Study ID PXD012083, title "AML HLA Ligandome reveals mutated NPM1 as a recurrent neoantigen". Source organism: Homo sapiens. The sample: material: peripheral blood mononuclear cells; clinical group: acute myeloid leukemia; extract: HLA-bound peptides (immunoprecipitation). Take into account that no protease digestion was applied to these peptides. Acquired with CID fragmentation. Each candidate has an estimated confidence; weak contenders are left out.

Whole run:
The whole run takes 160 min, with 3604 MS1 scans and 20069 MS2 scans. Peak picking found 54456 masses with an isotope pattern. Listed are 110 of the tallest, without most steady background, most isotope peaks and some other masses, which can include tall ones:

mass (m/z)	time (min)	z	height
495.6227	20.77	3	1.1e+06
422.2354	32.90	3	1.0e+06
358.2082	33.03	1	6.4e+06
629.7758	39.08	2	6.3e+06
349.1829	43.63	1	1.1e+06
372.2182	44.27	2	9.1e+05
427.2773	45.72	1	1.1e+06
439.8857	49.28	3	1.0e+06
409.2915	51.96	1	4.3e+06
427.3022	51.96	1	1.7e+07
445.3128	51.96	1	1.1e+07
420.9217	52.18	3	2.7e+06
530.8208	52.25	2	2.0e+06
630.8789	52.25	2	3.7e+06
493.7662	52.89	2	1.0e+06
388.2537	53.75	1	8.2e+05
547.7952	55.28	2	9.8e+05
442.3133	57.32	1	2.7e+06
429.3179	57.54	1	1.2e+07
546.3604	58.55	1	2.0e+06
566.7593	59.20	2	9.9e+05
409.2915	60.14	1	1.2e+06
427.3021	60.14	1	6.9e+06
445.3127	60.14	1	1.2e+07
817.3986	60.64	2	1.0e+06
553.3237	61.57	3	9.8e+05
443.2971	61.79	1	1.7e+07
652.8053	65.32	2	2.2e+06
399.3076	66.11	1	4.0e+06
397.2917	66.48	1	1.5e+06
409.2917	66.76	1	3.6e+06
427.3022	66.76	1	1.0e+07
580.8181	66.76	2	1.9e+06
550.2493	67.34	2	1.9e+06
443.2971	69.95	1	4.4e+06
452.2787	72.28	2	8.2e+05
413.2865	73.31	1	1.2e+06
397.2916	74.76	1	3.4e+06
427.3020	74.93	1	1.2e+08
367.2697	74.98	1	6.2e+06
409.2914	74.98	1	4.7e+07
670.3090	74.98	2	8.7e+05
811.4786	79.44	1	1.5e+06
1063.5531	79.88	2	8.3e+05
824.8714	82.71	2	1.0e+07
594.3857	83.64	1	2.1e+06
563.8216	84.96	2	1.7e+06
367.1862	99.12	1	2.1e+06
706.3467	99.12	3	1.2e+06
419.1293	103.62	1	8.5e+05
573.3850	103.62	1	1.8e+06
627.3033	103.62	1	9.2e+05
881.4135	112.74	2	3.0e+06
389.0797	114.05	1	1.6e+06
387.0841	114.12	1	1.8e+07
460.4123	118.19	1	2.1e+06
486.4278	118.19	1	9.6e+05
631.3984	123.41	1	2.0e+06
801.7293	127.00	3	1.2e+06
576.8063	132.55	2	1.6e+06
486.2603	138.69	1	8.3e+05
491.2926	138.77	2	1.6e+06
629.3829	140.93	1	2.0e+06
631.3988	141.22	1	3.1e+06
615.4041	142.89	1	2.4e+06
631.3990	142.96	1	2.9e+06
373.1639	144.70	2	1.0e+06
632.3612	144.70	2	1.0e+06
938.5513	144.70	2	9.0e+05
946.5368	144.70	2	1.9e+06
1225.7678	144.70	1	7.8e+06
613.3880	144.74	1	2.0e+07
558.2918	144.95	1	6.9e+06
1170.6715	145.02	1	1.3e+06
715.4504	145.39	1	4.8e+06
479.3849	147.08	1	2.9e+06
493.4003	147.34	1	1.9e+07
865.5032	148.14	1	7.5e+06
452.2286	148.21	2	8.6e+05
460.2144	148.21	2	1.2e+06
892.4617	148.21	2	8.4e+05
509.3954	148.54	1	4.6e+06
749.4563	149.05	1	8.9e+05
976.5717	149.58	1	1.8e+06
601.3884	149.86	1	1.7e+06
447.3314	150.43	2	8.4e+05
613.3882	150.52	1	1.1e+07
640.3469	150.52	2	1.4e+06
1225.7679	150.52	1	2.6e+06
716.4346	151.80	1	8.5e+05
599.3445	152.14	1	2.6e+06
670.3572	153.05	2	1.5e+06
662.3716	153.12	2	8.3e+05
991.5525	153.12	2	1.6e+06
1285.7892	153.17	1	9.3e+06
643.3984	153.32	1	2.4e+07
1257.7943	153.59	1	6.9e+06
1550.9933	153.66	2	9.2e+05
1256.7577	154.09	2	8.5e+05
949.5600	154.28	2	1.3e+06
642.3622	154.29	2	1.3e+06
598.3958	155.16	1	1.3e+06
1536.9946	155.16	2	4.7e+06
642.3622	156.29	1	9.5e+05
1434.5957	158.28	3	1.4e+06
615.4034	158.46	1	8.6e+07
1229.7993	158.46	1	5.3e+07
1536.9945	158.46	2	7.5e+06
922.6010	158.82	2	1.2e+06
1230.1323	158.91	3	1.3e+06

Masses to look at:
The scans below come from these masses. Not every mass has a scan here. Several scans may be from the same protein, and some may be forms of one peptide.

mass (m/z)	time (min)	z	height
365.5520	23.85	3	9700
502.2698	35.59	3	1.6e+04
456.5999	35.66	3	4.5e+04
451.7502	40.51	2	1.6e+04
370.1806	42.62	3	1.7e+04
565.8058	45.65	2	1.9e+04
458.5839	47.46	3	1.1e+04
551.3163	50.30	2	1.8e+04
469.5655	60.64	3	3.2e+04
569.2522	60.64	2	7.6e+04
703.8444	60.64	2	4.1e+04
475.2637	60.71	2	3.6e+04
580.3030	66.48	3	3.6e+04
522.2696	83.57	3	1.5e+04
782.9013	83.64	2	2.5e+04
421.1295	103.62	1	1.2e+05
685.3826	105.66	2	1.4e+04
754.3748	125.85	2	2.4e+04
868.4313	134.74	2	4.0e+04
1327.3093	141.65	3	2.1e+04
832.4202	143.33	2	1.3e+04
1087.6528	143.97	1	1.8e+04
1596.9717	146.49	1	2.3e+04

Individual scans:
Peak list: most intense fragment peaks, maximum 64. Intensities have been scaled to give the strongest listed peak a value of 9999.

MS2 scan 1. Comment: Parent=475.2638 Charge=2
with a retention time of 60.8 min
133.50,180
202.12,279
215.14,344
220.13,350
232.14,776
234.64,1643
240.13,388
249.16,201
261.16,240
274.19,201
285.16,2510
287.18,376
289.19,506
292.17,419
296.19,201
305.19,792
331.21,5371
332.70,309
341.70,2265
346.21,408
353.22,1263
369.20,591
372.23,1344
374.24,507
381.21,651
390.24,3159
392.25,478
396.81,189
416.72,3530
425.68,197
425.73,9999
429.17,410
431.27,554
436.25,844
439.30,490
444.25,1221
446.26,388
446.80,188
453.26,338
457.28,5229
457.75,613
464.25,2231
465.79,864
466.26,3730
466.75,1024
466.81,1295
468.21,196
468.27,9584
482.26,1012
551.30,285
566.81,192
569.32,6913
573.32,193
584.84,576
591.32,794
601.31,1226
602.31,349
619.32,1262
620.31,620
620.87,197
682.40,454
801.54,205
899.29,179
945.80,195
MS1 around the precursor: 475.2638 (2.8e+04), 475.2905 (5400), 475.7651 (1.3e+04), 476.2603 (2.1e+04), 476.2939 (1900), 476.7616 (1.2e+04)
Peak labels:
mz,ion
274.19,y2
331.21,y3
468.27,y4
234.64,y4^2
569.32,y5
285.16,y5^2
682.40,y6
341.70,y6^2
381.21,b4
482.26,b5
619.32,b6
416.72,b8^2
551.30,y5-H2O
332.70,y6-H2O^2
464.25,b5-H2O
601.31,b6-H2O
240.13,a3
353.22,a4
591.32,a6
466.26,precursor-H2O^2
466.75,precursor-NH3^2
215.14,int LT
Proposed sequence: (pyro)-QGVLTHGRV
P(correct): 99%
Alternatives: none
From: Small ribosomal subunit protein eS6 (RPS6, P62753)

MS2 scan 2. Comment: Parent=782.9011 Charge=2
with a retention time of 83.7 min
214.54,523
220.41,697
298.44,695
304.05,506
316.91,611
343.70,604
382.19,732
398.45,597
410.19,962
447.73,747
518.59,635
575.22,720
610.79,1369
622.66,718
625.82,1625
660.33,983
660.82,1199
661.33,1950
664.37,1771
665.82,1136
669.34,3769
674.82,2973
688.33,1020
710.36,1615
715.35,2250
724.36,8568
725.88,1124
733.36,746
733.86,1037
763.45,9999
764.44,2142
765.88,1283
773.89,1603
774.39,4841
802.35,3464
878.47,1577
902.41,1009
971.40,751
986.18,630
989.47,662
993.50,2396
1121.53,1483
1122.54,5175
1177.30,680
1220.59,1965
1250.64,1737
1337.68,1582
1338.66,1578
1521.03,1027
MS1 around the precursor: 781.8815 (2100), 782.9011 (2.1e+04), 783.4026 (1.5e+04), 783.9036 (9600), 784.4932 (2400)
Peak labels:
mz,ion
664.37,y5
763.45,y6
878.47,y7
993.50,y8
1122.54,y9
1250.64,y10
625.82,y10^2
1337.68,y11
669.34,y11^2
725.88,y12^2
802.35,b7
674.82,b11^2
724.36,b12^2
660.33,y11-H2O^2
660.82,y11-NH3^2
665.82,b11-H2O^2
715.35,b12-H2O^2
773.89,precursor-H2O^2
774.39,precursor-NH3^2
Proposed sequence: NLSKEDDVRQYVV
P(correct): 98%
Alternatives: none
From: Small ribosomal subunit protein eS6 (RPS6, P62753)

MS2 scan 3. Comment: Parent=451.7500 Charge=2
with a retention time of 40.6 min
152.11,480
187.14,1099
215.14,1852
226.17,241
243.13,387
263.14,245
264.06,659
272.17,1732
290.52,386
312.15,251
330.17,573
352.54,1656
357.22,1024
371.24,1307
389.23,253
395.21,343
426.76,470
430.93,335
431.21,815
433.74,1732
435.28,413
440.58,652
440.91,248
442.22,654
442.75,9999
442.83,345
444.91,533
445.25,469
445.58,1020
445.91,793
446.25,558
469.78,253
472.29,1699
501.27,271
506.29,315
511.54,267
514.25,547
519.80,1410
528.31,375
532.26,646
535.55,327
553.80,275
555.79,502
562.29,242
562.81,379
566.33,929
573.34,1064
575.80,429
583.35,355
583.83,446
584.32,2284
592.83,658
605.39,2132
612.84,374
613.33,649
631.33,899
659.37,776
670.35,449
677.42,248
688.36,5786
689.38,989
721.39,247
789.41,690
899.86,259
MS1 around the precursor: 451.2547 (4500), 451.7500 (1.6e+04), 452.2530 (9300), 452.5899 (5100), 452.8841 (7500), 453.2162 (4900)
Peak labels:
mz,ion
272.17,y2
371.24,y3
472.29,y4
573.34,y5
688.36,y6
789.41,y7
395.21,y7^2
215.14,b2
330.17,b3
431.21,b4
532.26,b5
631.33,b6
670.35,y6-H2O
312.15,b3-H2O
514.25,b5-H2O
187.14,a2
442.75,precursor-H2O^2
Proposed sequence: LTDTTVPR
P(correct): 95%
Alternatives: none
From: Small ribosomal subunit protein eS6 (RPS6, P62753)

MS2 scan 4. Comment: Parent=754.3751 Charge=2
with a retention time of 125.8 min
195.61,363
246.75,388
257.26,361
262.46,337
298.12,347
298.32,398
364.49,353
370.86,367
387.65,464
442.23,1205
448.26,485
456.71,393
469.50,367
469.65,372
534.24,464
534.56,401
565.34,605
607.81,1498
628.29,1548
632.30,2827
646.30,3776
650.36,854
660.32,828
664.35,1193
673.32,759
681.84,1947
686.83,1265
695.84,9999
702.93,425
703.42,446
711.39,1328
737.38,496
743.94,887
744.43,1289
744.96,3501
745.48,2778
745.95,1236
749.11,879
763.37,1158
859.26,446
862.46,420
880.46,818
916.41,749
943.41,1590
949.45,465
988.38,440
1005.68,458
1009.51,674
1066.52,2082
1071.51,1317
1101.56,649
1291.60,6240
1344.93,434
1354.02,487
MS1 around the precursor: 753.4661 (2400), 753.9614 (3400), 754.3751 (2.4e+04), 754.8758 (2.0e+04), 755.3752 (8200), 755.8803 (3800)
Peak labels:
mz,ion
565.34,y5
880.46,y7
1009.51,y8
1066.52,y9
442.23,b5
628.29,b7
943.41,b9
1071.51,b10
1291.60,b12
646.30,b12^2
695.84,b13^2
862.46,y7-H2O
686.83,b13-H2O^2
448.26,int KGYV
Proposed sequence: AADALGEEWKGYVV
P(correct): 99%
Alternatives: none
From: Small ribosomal subunit protein eS6 (RPS6, P62753)

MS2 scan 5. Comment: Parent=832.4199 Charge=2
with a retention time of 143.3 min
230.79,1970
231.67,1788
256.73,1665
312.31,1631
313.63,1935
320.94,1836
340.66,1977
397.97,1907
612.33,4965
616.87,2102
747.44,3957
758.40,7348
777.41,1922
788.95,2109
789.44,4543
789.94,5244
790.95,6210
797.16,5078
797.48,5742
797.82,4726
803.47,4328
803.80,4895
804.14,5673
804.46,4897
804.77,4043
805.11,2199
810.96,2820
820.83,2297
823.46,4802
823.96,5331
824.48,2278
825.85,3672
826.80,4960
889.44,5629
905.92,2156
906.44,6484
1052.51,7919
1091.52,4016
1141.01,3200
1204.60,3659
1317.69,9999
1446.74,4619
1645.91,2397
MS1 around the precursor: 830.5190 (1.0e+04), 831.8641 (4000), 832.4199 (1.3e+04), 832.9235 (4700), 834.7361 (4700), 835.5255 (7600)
Peak labels:
mz,ion
758.40,y7
889.44,y8
1052.51,y9
612.33,b6
906.44,b8
1091.52,b10
1204.60,b11
1317.69,b12
1446.74,b13
Proposed sequence: LIQAGEYMGQLLEQA
P(correct): 99%
Alternatives: none
From: Coagulation factor XIII A chain (F13A1, P00488)

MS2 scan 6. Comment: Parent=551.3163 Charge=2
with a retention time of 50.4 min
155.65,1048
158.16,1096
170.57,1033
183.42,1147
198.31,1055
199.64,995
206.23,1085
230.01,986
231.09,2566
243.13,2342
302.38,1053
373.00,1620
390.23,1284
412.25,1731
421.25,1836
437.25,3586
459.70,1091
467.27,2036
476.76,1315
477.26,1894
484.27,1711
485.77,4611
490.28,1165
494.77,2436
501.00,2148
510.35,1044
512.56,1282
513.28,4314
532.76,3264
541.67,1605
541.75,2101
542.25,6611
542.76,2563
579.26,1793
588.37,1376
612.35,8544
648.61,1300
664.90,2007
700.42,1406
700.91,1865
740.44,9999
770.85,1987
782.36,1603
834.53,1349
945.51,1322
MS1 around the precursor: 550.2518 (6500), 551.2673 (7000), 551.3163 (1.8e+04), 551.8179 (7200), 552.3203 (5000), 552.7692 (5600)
Peak labels:
mz,ion
490.28,y4
945.51,y8
513.28,b4
612.35,b5
740.44,b6
421.25,b7^2
485.77,b8^2
243.13,y2-H2O
412.25,b7-H2O^2
476.76,b8-H2O^2
477.26,b8-NH3^2
Proposed sequence: RINEVKTEI
P(correct): 99%
Alternatives: none
From: Twinfilin-2 (TWF2, Q6IBS0)

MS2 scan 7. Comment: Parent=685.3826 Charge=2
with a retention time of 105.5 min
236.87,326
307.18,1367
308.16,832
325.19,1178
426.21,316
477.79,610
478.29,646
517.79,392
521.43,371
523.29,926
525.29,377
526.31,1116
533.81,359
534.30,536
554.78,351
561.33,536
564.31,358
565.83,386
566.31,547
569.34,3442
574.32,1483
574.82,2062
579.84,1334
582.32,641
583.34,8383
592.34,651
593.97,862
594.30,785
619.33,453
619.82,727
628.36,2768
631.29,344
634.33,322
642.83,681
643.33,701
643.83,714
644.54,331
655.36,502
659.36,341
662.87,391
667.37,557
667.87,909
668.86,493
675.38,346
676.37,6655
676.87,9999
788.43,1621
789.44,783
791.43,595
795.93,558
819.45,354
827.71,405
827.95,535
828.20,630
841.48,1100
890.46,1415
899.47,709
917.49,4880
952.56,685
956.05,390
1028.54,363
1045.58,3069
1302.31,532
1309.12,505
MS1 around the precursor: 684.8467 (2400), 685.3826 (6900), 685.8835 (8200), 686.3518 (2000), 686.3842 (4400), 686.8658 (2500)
Peak labels:
mz,ion
917.49,y7
1045.58,y8
523.29,y8^2
579.84,y9^2
628.36,y10^2
325.19,b3
582.32,b5
952.56,b8
533.81,b9^2
583.34,b10^2
899.47,y7-H2O
1028.54,y8-NH3
307.18,b3-H2O
308.16,b3-NH3
564.31,b5-H2O
525.29,b9-NH3^2
574.82,b10-NH3^2
676.87,precursor-NH3^2
Proposed sequence: NPLKETLRNVW
P(correct): 99%
Alternatives: none
From: Coagulation factor XIII A chain (F13A1, P00488)

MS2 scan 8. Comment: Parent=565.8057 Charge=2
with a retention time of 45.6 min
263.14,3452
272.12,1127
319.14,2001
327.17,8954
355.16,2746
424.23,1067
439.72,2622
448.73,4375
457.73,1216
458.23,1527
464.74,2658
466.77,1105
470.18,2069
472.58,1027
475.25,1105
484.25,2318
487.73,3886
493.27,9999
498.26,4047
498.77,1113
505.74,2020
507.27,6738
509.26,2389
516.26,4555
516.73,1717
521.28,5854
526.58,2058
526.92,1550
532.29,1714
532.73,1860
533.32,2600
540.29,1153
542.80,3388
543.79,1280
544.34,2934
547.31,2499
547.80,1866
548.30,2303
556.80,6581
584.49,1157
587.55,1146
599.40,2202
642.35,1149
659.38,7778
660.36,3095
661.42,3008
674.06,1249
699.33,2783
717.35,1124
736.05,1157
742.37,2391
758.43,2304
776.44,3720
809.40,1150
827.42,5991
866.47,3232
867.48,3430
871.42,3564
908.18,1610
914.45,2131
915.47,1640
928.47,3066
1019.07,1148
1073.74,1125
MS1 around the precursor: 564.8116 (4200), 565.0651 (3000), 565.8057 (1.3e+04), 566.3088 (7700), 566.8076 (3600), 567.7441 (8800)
Peak labels:
mz,ion
533.32,y5
661.42,y6
776.44,y7
466.77,y9^2
355.16,b4
470.18,b5
699.33,b7
827.42,b8
914.45,b9
457.73,b9^2
507.27,b10^2
758.43,y7-H2O
809.40,b8-H2O
448.73,b9-H2O^2
498.26,b10-H2O^2
327.17,a4
556.80,precursor-H2O^2
272.12,int GVD
Proposed sequence: (pyro)-QSGVDKTKSVV
P(correct): 99%
Alternatives: none
From: Perilipin-3 (PLIN3, O60664)

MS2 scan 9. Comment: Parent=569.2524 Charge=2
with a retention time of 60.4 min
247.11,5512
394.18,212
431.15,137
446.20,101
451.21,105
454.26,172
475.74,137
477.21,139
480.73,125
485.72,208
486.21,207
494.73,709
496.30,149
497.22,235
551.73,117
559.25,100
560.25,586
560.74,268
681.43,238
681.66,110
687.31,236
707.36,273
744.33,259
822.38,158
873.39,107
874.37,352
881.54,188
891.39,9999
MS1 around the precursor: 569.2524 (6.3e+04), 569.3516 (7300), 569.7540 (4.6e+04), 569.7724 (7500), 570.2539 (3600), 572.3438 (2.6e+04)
Peak labels:
mz,ion
247.11,y2
394.18,y3
451.21,y4
707.36,y6
822.38,y7
497.22,y9^2
431.15,b5
559.25,b6
687.31,b7
744.33,b8
891.39,b9
446.20,b9^2
494.73,b10^2
873.39,b9-H2O
874.37,b9-NH3
485.72,b10-H2O^2
486.21,b10-NH3^2
560.25,precursor-H2O^2
560.74,precursor-NH3^2
Proposed sequence: SGGNDKQGFPM
P(correct): 99%
Alternatives: none
From: Small ribosomal subunit protein eS6 (RPS6, P62753)

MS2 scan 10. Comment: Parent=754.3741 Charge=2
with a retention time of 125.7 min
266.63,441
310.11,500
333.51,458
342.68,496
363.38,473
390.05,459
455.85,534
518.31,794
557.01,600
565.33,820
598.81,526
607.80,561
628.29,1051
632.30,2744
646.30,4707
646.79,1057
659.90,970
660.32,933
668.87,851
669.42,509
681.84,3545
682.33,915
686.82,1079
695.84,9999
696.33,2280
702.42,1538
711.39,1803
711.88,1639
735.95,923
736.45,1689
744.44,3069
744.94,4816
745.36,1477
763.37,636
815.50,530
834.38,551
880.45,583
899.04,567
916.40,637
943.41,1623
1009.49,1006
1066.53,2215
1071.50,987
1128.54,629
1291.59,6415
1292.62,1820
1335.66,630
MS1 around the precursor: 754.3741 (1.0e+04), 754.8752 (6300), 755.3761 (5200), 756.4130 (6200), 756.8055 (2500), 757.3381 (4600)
The same precursor as scan 4 and at about the same time. The peaks in common include that scan's b10, b12, b12^2, b13^2, y5, y7, y8 and y9.
Peak labels:
mz,ion
565.33,y5
880.45,y7
1009.49,y8
1066.53,y9
628.29,b7
943.41,b9
1071.50,b10
1128.54,b11
1291.59,b12
646.30,b12^2
695.84,b13^2
686.82,b13-H2O^2
745.36,precursor-H2O^2
Proposed sequence: AADALGEEWKGYVV
P(correct): 99%
Alternatives: none
From: Small ribosomal subunit protein eS6 (RPS6, P62753)

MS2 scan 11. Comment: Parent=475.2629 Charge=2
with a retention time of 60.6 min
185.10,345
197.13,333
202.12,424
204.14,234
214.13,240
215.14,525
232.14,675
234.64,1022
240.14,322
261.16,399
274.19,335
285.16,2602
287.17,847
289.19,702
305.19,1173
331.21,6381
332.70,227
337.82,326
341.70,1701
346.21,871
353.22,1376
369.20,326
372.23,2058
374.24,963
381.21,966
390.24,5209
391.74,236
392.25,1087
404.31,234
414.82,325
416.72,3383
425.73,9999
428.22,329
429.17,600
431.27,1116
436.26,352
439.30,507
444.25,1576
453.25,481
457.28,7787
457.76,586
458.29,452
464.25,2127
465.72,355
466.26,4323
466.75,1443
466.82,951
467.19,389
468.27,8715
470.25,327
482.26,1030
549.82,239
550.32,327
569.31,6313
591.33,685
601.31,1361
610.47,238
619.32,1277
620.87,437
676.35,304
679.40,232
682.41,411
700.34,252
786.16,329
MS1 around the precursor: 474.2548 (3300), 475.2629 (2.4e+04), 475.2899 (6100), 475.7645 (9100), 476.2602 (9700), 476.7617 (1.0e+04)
Same precursor as scan 1 and at about the same time. Shared peaks include scan 1's y2, y3, y4, y4^2, y5, y5^2, y6 and y6^2.
Peak labels:
mz,ion
274.19,y2
331.21,y3
468.27,y4
234.64,y4^2
569.31,y5
285.16,y5^2
682.41,y6
341.70,y6^2
381.21,b4
482.26,b5
619.32,b6
416.72,b8^2
332.70,y6-H2O^2
464.25,b5-H2O
601.31,b6-H2O
240.14,a3
353.22,a4
591.33,a6
466.26,precursor-H2O^2
466.75,precursor-NH3^2
197.13,int LT-H2O
214.13,int GR
215.14,int LT
Proposed sequence: (pyro)-QGVLTHGRV
P(correct): 99%
Alternatives: none
From: Small ribosomal subunit protein eS6 (RPS6, P62753)

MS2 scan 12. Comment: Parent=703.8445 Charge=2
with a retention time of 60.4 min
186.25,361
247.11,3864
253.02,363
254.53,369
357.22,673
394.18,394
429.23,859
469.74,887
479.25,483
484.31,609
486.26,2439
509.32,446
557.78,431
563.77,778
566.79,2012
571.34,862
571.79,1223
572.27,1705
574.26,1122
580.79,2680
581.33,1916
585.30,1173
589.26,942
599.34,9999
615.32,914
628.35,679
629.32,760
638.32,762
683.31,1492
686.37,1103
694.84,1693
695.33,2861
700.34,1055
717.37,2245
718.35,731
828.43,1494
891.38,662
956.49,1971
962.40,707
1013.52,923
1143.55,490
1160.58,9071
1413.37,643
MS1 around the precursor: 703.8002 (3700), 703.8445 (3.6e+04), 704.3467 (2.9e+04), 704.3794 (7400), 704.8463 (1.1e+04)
Against scan 9, the neutral mass is about 269.18 Da heavier. Recurring here: scan 9's y2 and y3. Moved by the same mass: that scan's b5 to 700.34 (b7 here), b6 to 828.43 (b8 here), b7 to 956.49 (b9 here), b8 to 1013.52 (b10 here), b9 to 1160.58 (b11 here).
Peak labels:
mz,ion
247.11,y2
394.18,y3
357.22,b3
585.30,b6
700.34,b7
828.43,b8
956.49,b9
1013.52,b10
1160.58,b11
580.79,b11^2
629.32,b12^2
683.31,b7-NH3
469.74,b9-H2O^2
1143.55,b11-NH3
571.79,b11-H2O^2
694.84,precursor-H2O^2
695.33,precursor-NH3^2
Proposed sequence: RISGGNDKQGFPM
P(correct): 99%
Alternatives: none
From: Small ribosomal subunit protein eS6 (RPS6, P62753)

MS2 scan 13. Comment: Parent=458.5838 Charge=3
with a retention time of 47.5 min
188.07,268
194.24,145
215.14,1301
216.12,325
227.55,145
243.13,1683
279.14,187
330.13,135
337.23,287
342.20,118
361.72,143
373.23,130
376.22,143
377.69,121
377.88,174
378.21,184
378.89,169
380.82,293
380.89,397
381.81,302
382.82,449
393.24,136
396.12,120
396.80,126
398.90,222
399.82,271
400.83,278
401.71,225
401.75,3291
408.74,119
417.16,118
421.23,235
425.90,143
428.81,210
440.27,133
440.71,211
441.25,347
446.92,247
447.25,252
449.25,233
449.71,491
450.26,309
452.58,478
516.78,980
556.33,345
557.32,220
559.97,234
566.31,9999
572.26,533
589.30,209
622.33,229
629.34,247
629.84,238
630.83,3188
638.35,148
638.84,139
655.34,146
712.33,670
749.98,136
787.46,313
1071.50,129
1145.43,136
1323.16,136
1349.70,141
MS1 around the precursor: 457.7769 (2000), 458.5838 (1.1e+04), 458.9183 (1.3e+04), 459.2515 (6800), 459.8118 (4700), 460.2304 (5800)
Peak labels:
mz,ion
337.23,y5^2
401.75,y6^2
516.78,y8^2
566.31,y9^2
377.88,y9^3
630.83,y10^2
243.13,b2
342.20,b3
572.26,b5
215.14,a2
452.58,precursor-H2O^3
378.21,y9^3 13C
Proposed sequence: IEVDDERKLRT
P(correct): 95%
Alternatives: none
From: Small ribosomal subunit protein eS6 (RPS6, P62753)

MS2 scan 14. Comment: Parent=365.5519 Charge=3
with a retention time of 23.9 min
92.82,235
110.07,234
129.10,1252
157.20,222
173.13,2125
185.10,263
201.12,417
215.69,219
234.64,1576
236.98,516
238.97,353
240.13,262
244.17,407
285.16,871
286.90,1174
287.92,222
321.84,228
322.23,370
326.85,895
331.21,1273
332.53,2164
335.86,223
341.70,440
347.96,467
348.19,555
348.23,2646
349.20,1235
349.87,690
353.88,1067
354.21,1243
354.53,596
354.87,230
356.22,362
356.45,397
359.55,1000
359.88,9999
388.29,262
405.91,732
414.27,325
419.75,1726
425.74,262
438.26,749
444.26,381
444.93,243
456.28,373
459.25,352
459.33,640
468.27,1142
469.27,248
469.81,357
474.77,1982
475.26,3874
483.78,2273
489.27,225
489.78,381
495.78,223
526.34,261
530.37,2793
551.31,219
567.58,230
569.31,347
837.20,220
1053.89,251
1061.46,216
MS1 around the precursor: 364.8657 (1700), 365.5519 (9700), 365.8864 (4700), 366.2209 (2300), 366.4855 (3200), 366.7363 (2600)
Compared with scan 1, this peptide measures about 145.12 Da heavier. Recurring here: that scan's y3, y4, y4^2, y5, y5^2 and y6^2. Shifted by that mass: that scan's b4 to 526.34 (b5 here).
Peak labels:
mz,ion
331.21,y3
468.27,y4
234.64,y4^2
569.31,y5
285.16,y5^2
341.70,y6^2
419.75,y8^2
483.78,y9^2
526.34,b5
551.31,y5-H2O
474.77,y9-H2O^2
475.26,y9-NH3^2
240.13,b2-NH3
359.55,precursor-H2O^3
359.88,precursor-NH3^3
110.07,imm H
Proposed sequence: KQGVLTHGRV
P(correct): 99%
Alternatives: none
From: Small ribosomal subunit protein eS6 (RPS6, P62753)

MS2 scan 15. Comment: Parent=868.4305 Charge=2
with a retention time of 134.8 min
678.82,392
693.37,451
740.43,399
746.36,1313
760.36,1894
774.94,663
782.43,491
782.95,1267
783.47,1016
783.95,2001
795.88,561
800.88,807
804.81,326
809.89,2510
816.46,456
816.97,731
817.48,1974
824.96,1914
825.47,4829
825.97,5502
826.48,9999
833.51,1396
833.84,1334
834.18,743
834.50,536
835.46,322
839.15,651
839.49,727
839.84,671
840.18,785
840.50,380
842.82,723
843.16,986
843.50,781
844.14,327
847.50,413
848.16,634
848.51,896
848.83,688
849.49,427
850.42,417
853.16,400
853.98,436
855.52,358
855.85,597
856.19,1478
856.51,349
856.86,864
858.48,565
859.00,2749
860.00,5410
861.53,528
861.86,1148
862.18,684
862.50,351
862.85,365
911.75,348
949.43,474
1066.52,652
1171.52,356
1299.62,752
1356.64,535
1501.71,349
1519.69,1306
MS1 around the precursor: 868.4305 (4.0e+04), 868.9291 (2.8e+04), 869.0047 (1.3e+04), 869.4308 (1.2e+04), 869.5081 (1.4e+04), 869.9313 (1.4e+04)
Compared with scan 4, the neutral mass is about 228.11 Da heavier. The peaks in common include that scan's y9. Shifted by that mass, divided by the ion's charge: scan 4's b9 to 1171.52 (b11 here), b10 to 1299.62 (b12 here), b12 to 1519.69 (b14 here), b12^2 to 760.36 (b14^2 here), b13^2 to 809.89 (b15^2 here).
Peak labels:
mz,ion
1066.52,y9
1171.52,b11
1299.62,b12
1356.64,b13
678.82,b13^2
1519.69,b14
760.36,b14^2
809.89,b15^2
1501.71,b14-H2O
Proposed sequence: EVAADALGEEWKGYVV
P(correct): 90%
Alternatives: none
From: Small ribosomal subunit protein eS6 (RPS6, P62753)

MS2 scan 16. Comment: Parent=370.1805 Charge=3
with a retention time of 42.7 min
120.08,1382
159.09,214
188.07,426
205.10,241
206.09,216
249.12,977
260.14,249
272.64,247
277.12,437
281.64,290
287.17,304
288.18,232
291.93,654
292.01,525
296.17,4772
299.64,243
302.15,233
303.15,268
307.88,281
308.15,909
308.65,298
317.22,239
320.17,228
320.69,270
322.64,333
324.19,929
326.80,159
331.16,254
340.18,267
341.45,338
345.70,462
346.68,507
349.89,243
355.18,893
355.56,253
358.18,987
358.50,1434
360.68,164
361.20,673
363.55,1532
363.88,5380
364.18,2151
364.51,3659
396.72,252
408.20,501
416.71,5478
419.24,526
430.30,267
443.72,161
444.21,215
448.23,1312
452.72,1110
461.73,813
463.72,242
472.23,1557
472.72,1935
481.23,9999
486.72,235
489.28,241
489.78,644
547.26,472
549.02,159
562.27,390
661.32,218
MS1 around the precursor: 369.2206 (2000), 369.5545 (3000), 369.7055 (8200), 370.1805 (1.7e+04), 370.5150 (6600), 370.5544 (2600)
Peak labels:
mz,ion
205.10,y1
361.20,y2
448.23,y3
562.27,y4
281.64,y4^2
416.71,y7^2
481.23,y8^2
277.12,b2
547.26,b5
331.16,b6^2
452.72,b8^2
272.64,y4-H2O^2
408.20,y7-NH3^2
472.72,y8-NH3^2
472.23,b4-H2O
322.64,b6-NH3^2
443.72,b8-H2O^2
444.21,b8-NH3^2
249.12,a2
364.18,precursor-H2O^3
364.51,precursor-NH3^3
120.08,imm F
159.09,imm W
Proposed sequence: FERGGNSRW
P(correct): 99%
Alternatives: none
From: ATP-dependent RNA helicase DDX3X (DDX3X, O00571)

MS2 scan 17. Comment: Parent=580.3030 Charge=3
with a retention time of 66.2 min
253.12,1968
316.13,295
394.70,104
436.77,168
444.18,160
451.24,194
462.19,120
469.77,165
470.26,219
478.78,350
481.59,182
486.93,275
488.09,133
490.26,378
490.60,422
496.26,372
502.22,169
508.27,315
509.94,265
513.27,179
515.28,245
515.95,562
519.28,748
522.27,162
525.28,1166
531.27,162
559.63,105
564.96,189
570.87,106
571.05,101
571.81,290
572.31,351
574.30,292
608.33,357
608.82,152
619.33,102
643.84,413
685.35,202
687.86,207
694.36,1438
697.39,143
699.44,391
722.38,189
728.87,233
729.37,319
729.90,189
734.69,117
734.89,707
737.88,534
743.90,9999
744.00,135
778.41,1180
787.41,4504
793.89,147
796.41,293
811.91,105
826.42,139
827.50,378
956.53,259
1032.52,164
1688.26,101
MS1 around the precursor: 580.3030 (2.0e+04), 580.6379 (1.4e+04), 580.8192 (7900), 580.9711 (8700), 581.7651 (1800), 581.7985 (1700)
Peak labels:
mz,ion
253.12,y2
619.33,y12^2
508.27,y14^3
502.22,b4
394.70,b7^2
451.24,b8^2
515.28,b9^2
608.33,b11^2
643.84,b12^2
694.36,b13^2
743.90,b14^2
787.41,b15^2
685.35,b13-H2O^2
734.89,b14-H2O^2
778.41,b15-H2O^2
574.30,precursor-H2O^3
Proposed sequence: TDRETGKLKGEATVSF
P(correct): 99%
Alternatives: none
From: RNA-binding protein FUS (FUS, P35637)

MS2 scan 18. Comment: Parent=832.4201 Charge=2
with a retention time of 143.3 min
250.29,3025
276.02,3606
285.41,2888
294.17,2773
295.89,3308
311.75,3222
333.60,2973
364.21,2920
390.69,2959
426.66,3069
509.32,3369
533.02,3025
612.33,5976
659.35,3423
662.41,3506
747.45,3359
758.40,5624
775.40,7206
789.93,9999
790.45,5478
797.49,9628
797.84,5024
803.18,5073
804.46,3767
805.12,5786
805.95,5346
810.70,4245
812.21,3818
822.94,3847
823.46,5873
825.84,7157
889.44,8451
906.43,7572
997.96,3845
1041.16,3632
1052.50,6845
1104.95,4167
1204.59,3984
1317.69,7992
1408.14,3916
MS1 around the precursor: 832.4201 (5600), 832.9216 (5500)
The same precursor as scan 5 and at about the same time. The peaks in common include scan 5's b6, b8, b11, b12, y7, y8 and y9.
Peak labels:
mz,ion
758.40,y7
889.44,y8
1052.50,y9
612.33,b6
775.40,b7
906.43,b8
1204.59,b11
1317.69,b12
Proposed sequence: LIQAGEYMGQLLEQA
P(correct): 90%
Alternatives: none
From: Coagulation factor XIII A chain (F13A1, P00488)

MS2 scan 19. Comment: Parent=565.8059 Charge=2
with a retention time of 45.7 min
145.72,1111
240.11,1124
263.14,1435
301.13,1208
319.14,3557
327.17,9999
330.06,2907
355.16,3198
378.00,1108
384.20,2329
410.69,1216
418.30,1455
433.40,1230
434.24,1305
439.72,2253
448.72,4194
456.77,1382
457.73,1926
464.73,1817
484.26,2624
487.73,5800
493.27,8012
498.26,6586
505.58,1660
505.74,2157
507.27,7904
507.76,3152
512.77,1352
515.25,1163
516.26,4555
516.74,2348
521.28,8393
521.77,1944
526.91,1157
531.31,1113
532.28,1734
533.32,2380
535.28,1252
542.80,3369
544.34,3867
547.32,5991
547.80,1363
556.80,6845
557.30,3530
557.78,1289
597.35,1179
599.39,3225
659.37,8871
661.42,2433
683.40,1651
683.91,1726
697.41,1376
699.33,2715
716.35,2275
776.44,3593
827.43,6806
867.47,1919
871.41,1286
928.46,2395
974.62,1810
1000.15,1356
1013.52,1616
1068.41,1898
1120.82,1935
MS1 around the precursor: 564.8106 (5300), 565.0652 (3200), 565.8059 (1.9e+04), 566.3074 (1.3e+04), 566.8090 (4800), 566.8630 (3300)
Same precursor as scan 8 and at about the same time. Recurring here: scan 8's b4, b7, b8, b9^2, b10^2, y5, y6 and y7.
Peak labels:
mz,ion
533.32,y5
661.42,y6
776.44,y7
355.16,b4
699.33,b7
827.43,b8
457.73,b9^2
1013.52,b10
507.27,b10^2
448.72,b9-H2O^2
498.26,b10-H2O^2
327.17,a4
556.80,precursor-H2O^2
557.30,precursor-NH3^2
Proposed sequence: (pyro)-QSGVDKTKSVV
P(correct): 99%
Alternatives: none
From: Perilipin-3 (PLIN3, O60664)

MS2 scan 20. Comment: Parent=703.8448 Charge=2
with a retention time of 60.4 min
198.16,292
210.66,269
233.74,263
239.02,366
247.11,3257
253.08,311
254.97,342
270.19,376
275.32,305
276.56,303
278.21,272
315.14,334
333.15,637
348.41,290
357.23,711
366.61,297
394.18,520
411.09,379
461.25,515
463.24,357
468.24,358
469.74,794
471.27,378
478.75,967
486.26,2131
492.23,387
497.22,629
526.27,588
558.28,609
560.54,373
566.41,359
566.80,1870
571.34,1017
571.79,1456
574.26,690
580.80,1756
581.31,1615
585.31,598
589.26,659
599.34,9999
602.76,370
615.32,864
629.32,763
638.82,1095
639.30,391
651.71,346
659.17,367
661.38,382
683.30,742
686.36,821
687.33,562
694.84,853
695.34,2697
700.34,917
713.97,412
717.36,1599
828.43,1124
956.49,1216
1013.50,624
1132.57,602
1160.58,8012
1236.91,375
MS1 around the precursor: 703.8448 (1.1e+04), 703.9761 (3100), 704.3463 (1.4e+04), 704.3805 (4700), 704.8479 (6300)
Same precursor as scan 12 and at about the same time. Recurring here: scan 12's b8, b9, b10, b11, b11^2, b12^2, y2 and y3.
Peak labels:
mz,ion
247.11,y2
394.18,y3
497.22,y9^2
270.19,b2
357.23,b3
471.27,b5
585.31,b6
700.34,b7
828.43,b8
956.49,b9
478.75,b9^2
1013.50,b10
1160.58,b11
580.80,b11^2
629.32,b12^2
683.30,b7-NH3
469.74,b9-H2O^2
571.79,b11-H2O^2
694.84,precursor-H2O^2
695.34,precursor-NH3^2
333.15,int QGF
461.25,int KQGF
Proposed sequence: RISGGNDKQGFPM
P(correct): 99%
Alternatives: none
From: Small ribosomal subunit protein eS6 (RPS6, P62753)

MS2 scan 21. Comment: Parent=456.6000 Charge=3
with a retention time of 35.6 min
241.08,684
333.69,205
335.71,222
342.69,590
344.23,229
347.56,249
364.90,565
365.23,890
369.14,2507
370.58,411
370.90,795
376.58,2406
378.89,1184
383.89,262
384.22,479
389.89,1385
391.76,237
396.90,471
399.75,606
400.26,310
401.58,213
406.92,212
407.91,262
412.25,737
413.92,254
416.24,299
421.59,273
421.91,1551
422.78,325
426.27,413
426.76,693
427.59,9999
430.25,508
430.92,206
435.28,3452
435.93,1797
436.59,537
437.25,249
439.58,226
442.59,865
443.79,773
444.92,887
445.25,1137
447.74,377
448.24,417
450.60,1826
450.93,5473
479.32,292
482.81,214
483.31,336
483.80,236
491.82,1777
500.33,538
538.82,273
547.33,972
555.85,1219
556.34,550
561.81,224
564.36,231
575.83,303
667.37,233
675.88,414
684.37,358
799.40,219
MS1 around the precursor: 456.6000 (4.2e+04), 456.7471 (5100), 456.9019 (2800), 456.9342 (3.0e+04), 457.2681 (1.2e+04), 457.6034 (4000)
Peak labels:
mz,ion
344.23,y5^2
443.79,y7^2
500.33,y8^2
564.36,y9^2
376.58,y9^3
241.08,b2
369.14,b3
335.71,y5-NH3^2
399.75,y6-NH3^2
435.28,y7-NH3^2
491.82,y8-NH3^2
555.85,y9-NH3^2
450.60,precursor-H2O^3
450.93,precursor-NH3^3
Proposed sequence: (pyro)-QEQIAKRRRLS
P(correct): 90%
Alternatives: none
From: Small ribosomal subunit protein eS6 (RPS6, P62753)

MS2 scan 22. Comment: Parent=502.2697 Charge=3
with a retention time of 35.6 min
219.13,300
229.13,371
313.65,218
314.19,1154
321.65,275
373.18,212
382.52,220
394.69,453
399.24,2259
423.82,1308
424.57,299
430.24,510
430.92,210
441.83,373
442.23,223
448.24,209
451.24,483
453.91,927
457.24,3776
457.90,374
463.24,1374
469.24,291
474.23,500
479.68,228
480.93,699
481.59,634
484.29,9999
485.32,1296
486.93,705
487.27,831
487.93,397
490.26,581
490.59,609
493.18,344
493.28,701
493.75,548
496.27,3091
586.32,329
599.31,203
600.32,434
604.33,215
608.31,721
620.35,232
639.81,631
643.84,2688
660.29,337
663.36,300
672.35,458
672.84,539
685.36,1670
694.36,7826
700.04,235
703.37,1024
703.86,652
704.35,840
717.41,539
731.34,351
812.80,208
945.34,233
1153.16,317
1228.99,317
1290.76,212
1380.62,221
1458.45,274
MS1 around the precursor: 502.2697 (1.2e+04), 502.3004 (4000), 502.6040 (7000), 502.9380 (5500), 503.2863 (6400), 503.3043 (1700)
Relative to scan 17, this peptide measures about 234.10 Da lighter. Recurring here: that scan's b7^2, b8^2, b11^2, b12^2 and b13^2. Moved by the same mass, divided by the ion's charge: that scan's y14^3 to 430.24 (y12^3 here).
Peak labels:
mz,ion
219.13,y2
604.33,y6
717.41,y7
430.24,y12^3
373.18,b3
660.29,b6
394.69,b7^2
451.24,b8^2
608.31,b11^2
643.84,b12^2
694.36,b13^2
586.32,y6-H2O
493.28,y10-H2O^2
442.23,b8-H2O^2
599.31,b11-H2O^2
685.36,b13-H2O^2
496.27,precursor-H2O^3
Proposed sequence: TDRETGKLKGEATV
P(correct): 99%
Alternatives: none
From: RNA-binding protein FUS (FUS, P35637)

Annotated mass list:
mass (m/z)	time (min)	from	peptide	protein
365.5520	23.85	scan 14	KQGVLTHGRV	RPS6
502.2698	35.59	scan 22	TDRETGKLKGEATV	FUS
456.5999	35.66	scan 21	(pyro)-QEQIAKRRRLS	RPS6
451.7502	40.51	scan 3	LTDTTVPR	RPS6
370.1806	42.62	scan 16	FERGGNSRW	DDX3X
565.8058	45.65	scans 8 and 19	(pyro)-QSGVDKTKSVV	PLIN3
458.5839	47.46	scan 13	IEVDDERKLRT	RPS6
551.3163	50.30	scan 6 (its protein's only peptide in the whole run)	RINEVKTEI	TWF2 (rests on one peptide)
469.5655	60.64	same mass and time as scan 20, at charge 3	RISGGNDKQGFPM	RPS6
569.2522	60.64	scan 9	SGGNDKQGFPM	RPS6
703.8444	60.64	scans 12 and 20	RISGGNDKQGFPM	RPS6
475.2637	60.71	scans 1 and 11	(pyro)-QGVLTHGRV	RPS6
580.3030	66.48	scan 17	TDRETGKLKGEATVSF	FUS
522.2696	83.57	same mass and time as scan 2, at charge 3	NLSKEDDVRQYVV	RPS6
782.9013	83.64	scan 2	NLSKEDDVRQYVV	RPS6
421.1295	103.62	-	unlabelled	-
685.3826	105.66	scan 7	NPLKETLRNVW	F13A1
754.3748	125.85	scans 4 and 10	AADALGEEWKGYVV	RPS6
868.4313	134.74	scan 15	EVAADALGEEWKGYVV	RPS6
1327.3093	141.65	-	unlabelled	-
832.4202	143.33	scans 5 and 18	LIQAGEYMGQLLEQA	F13A1
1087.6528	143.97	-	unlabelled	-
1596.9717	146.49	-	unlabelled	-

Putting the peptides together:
- Scans 1, 2, 3, 4, 9, 10, 11, 12, 13, 14, 15, 20 and 21: 10 peptides of Small ribosomal subunit protein eS6 (RPS6, P62753). These scans cover residues 16-26, 35-73, 124-131, 146-158 and 225-235 of its 249 residues.
- Scans 5, 7 and 18: 2 peptides of Coagulation factor XIII A chain (F13A1, P00488). These scans cover residues 589-603 and 655-665 of its 732 residues.
- Scans 17 and 22: 2 peptides of RNA-binding protein FUS (FUS, P35637). These scans cover residues 326-341 of its 526 residues.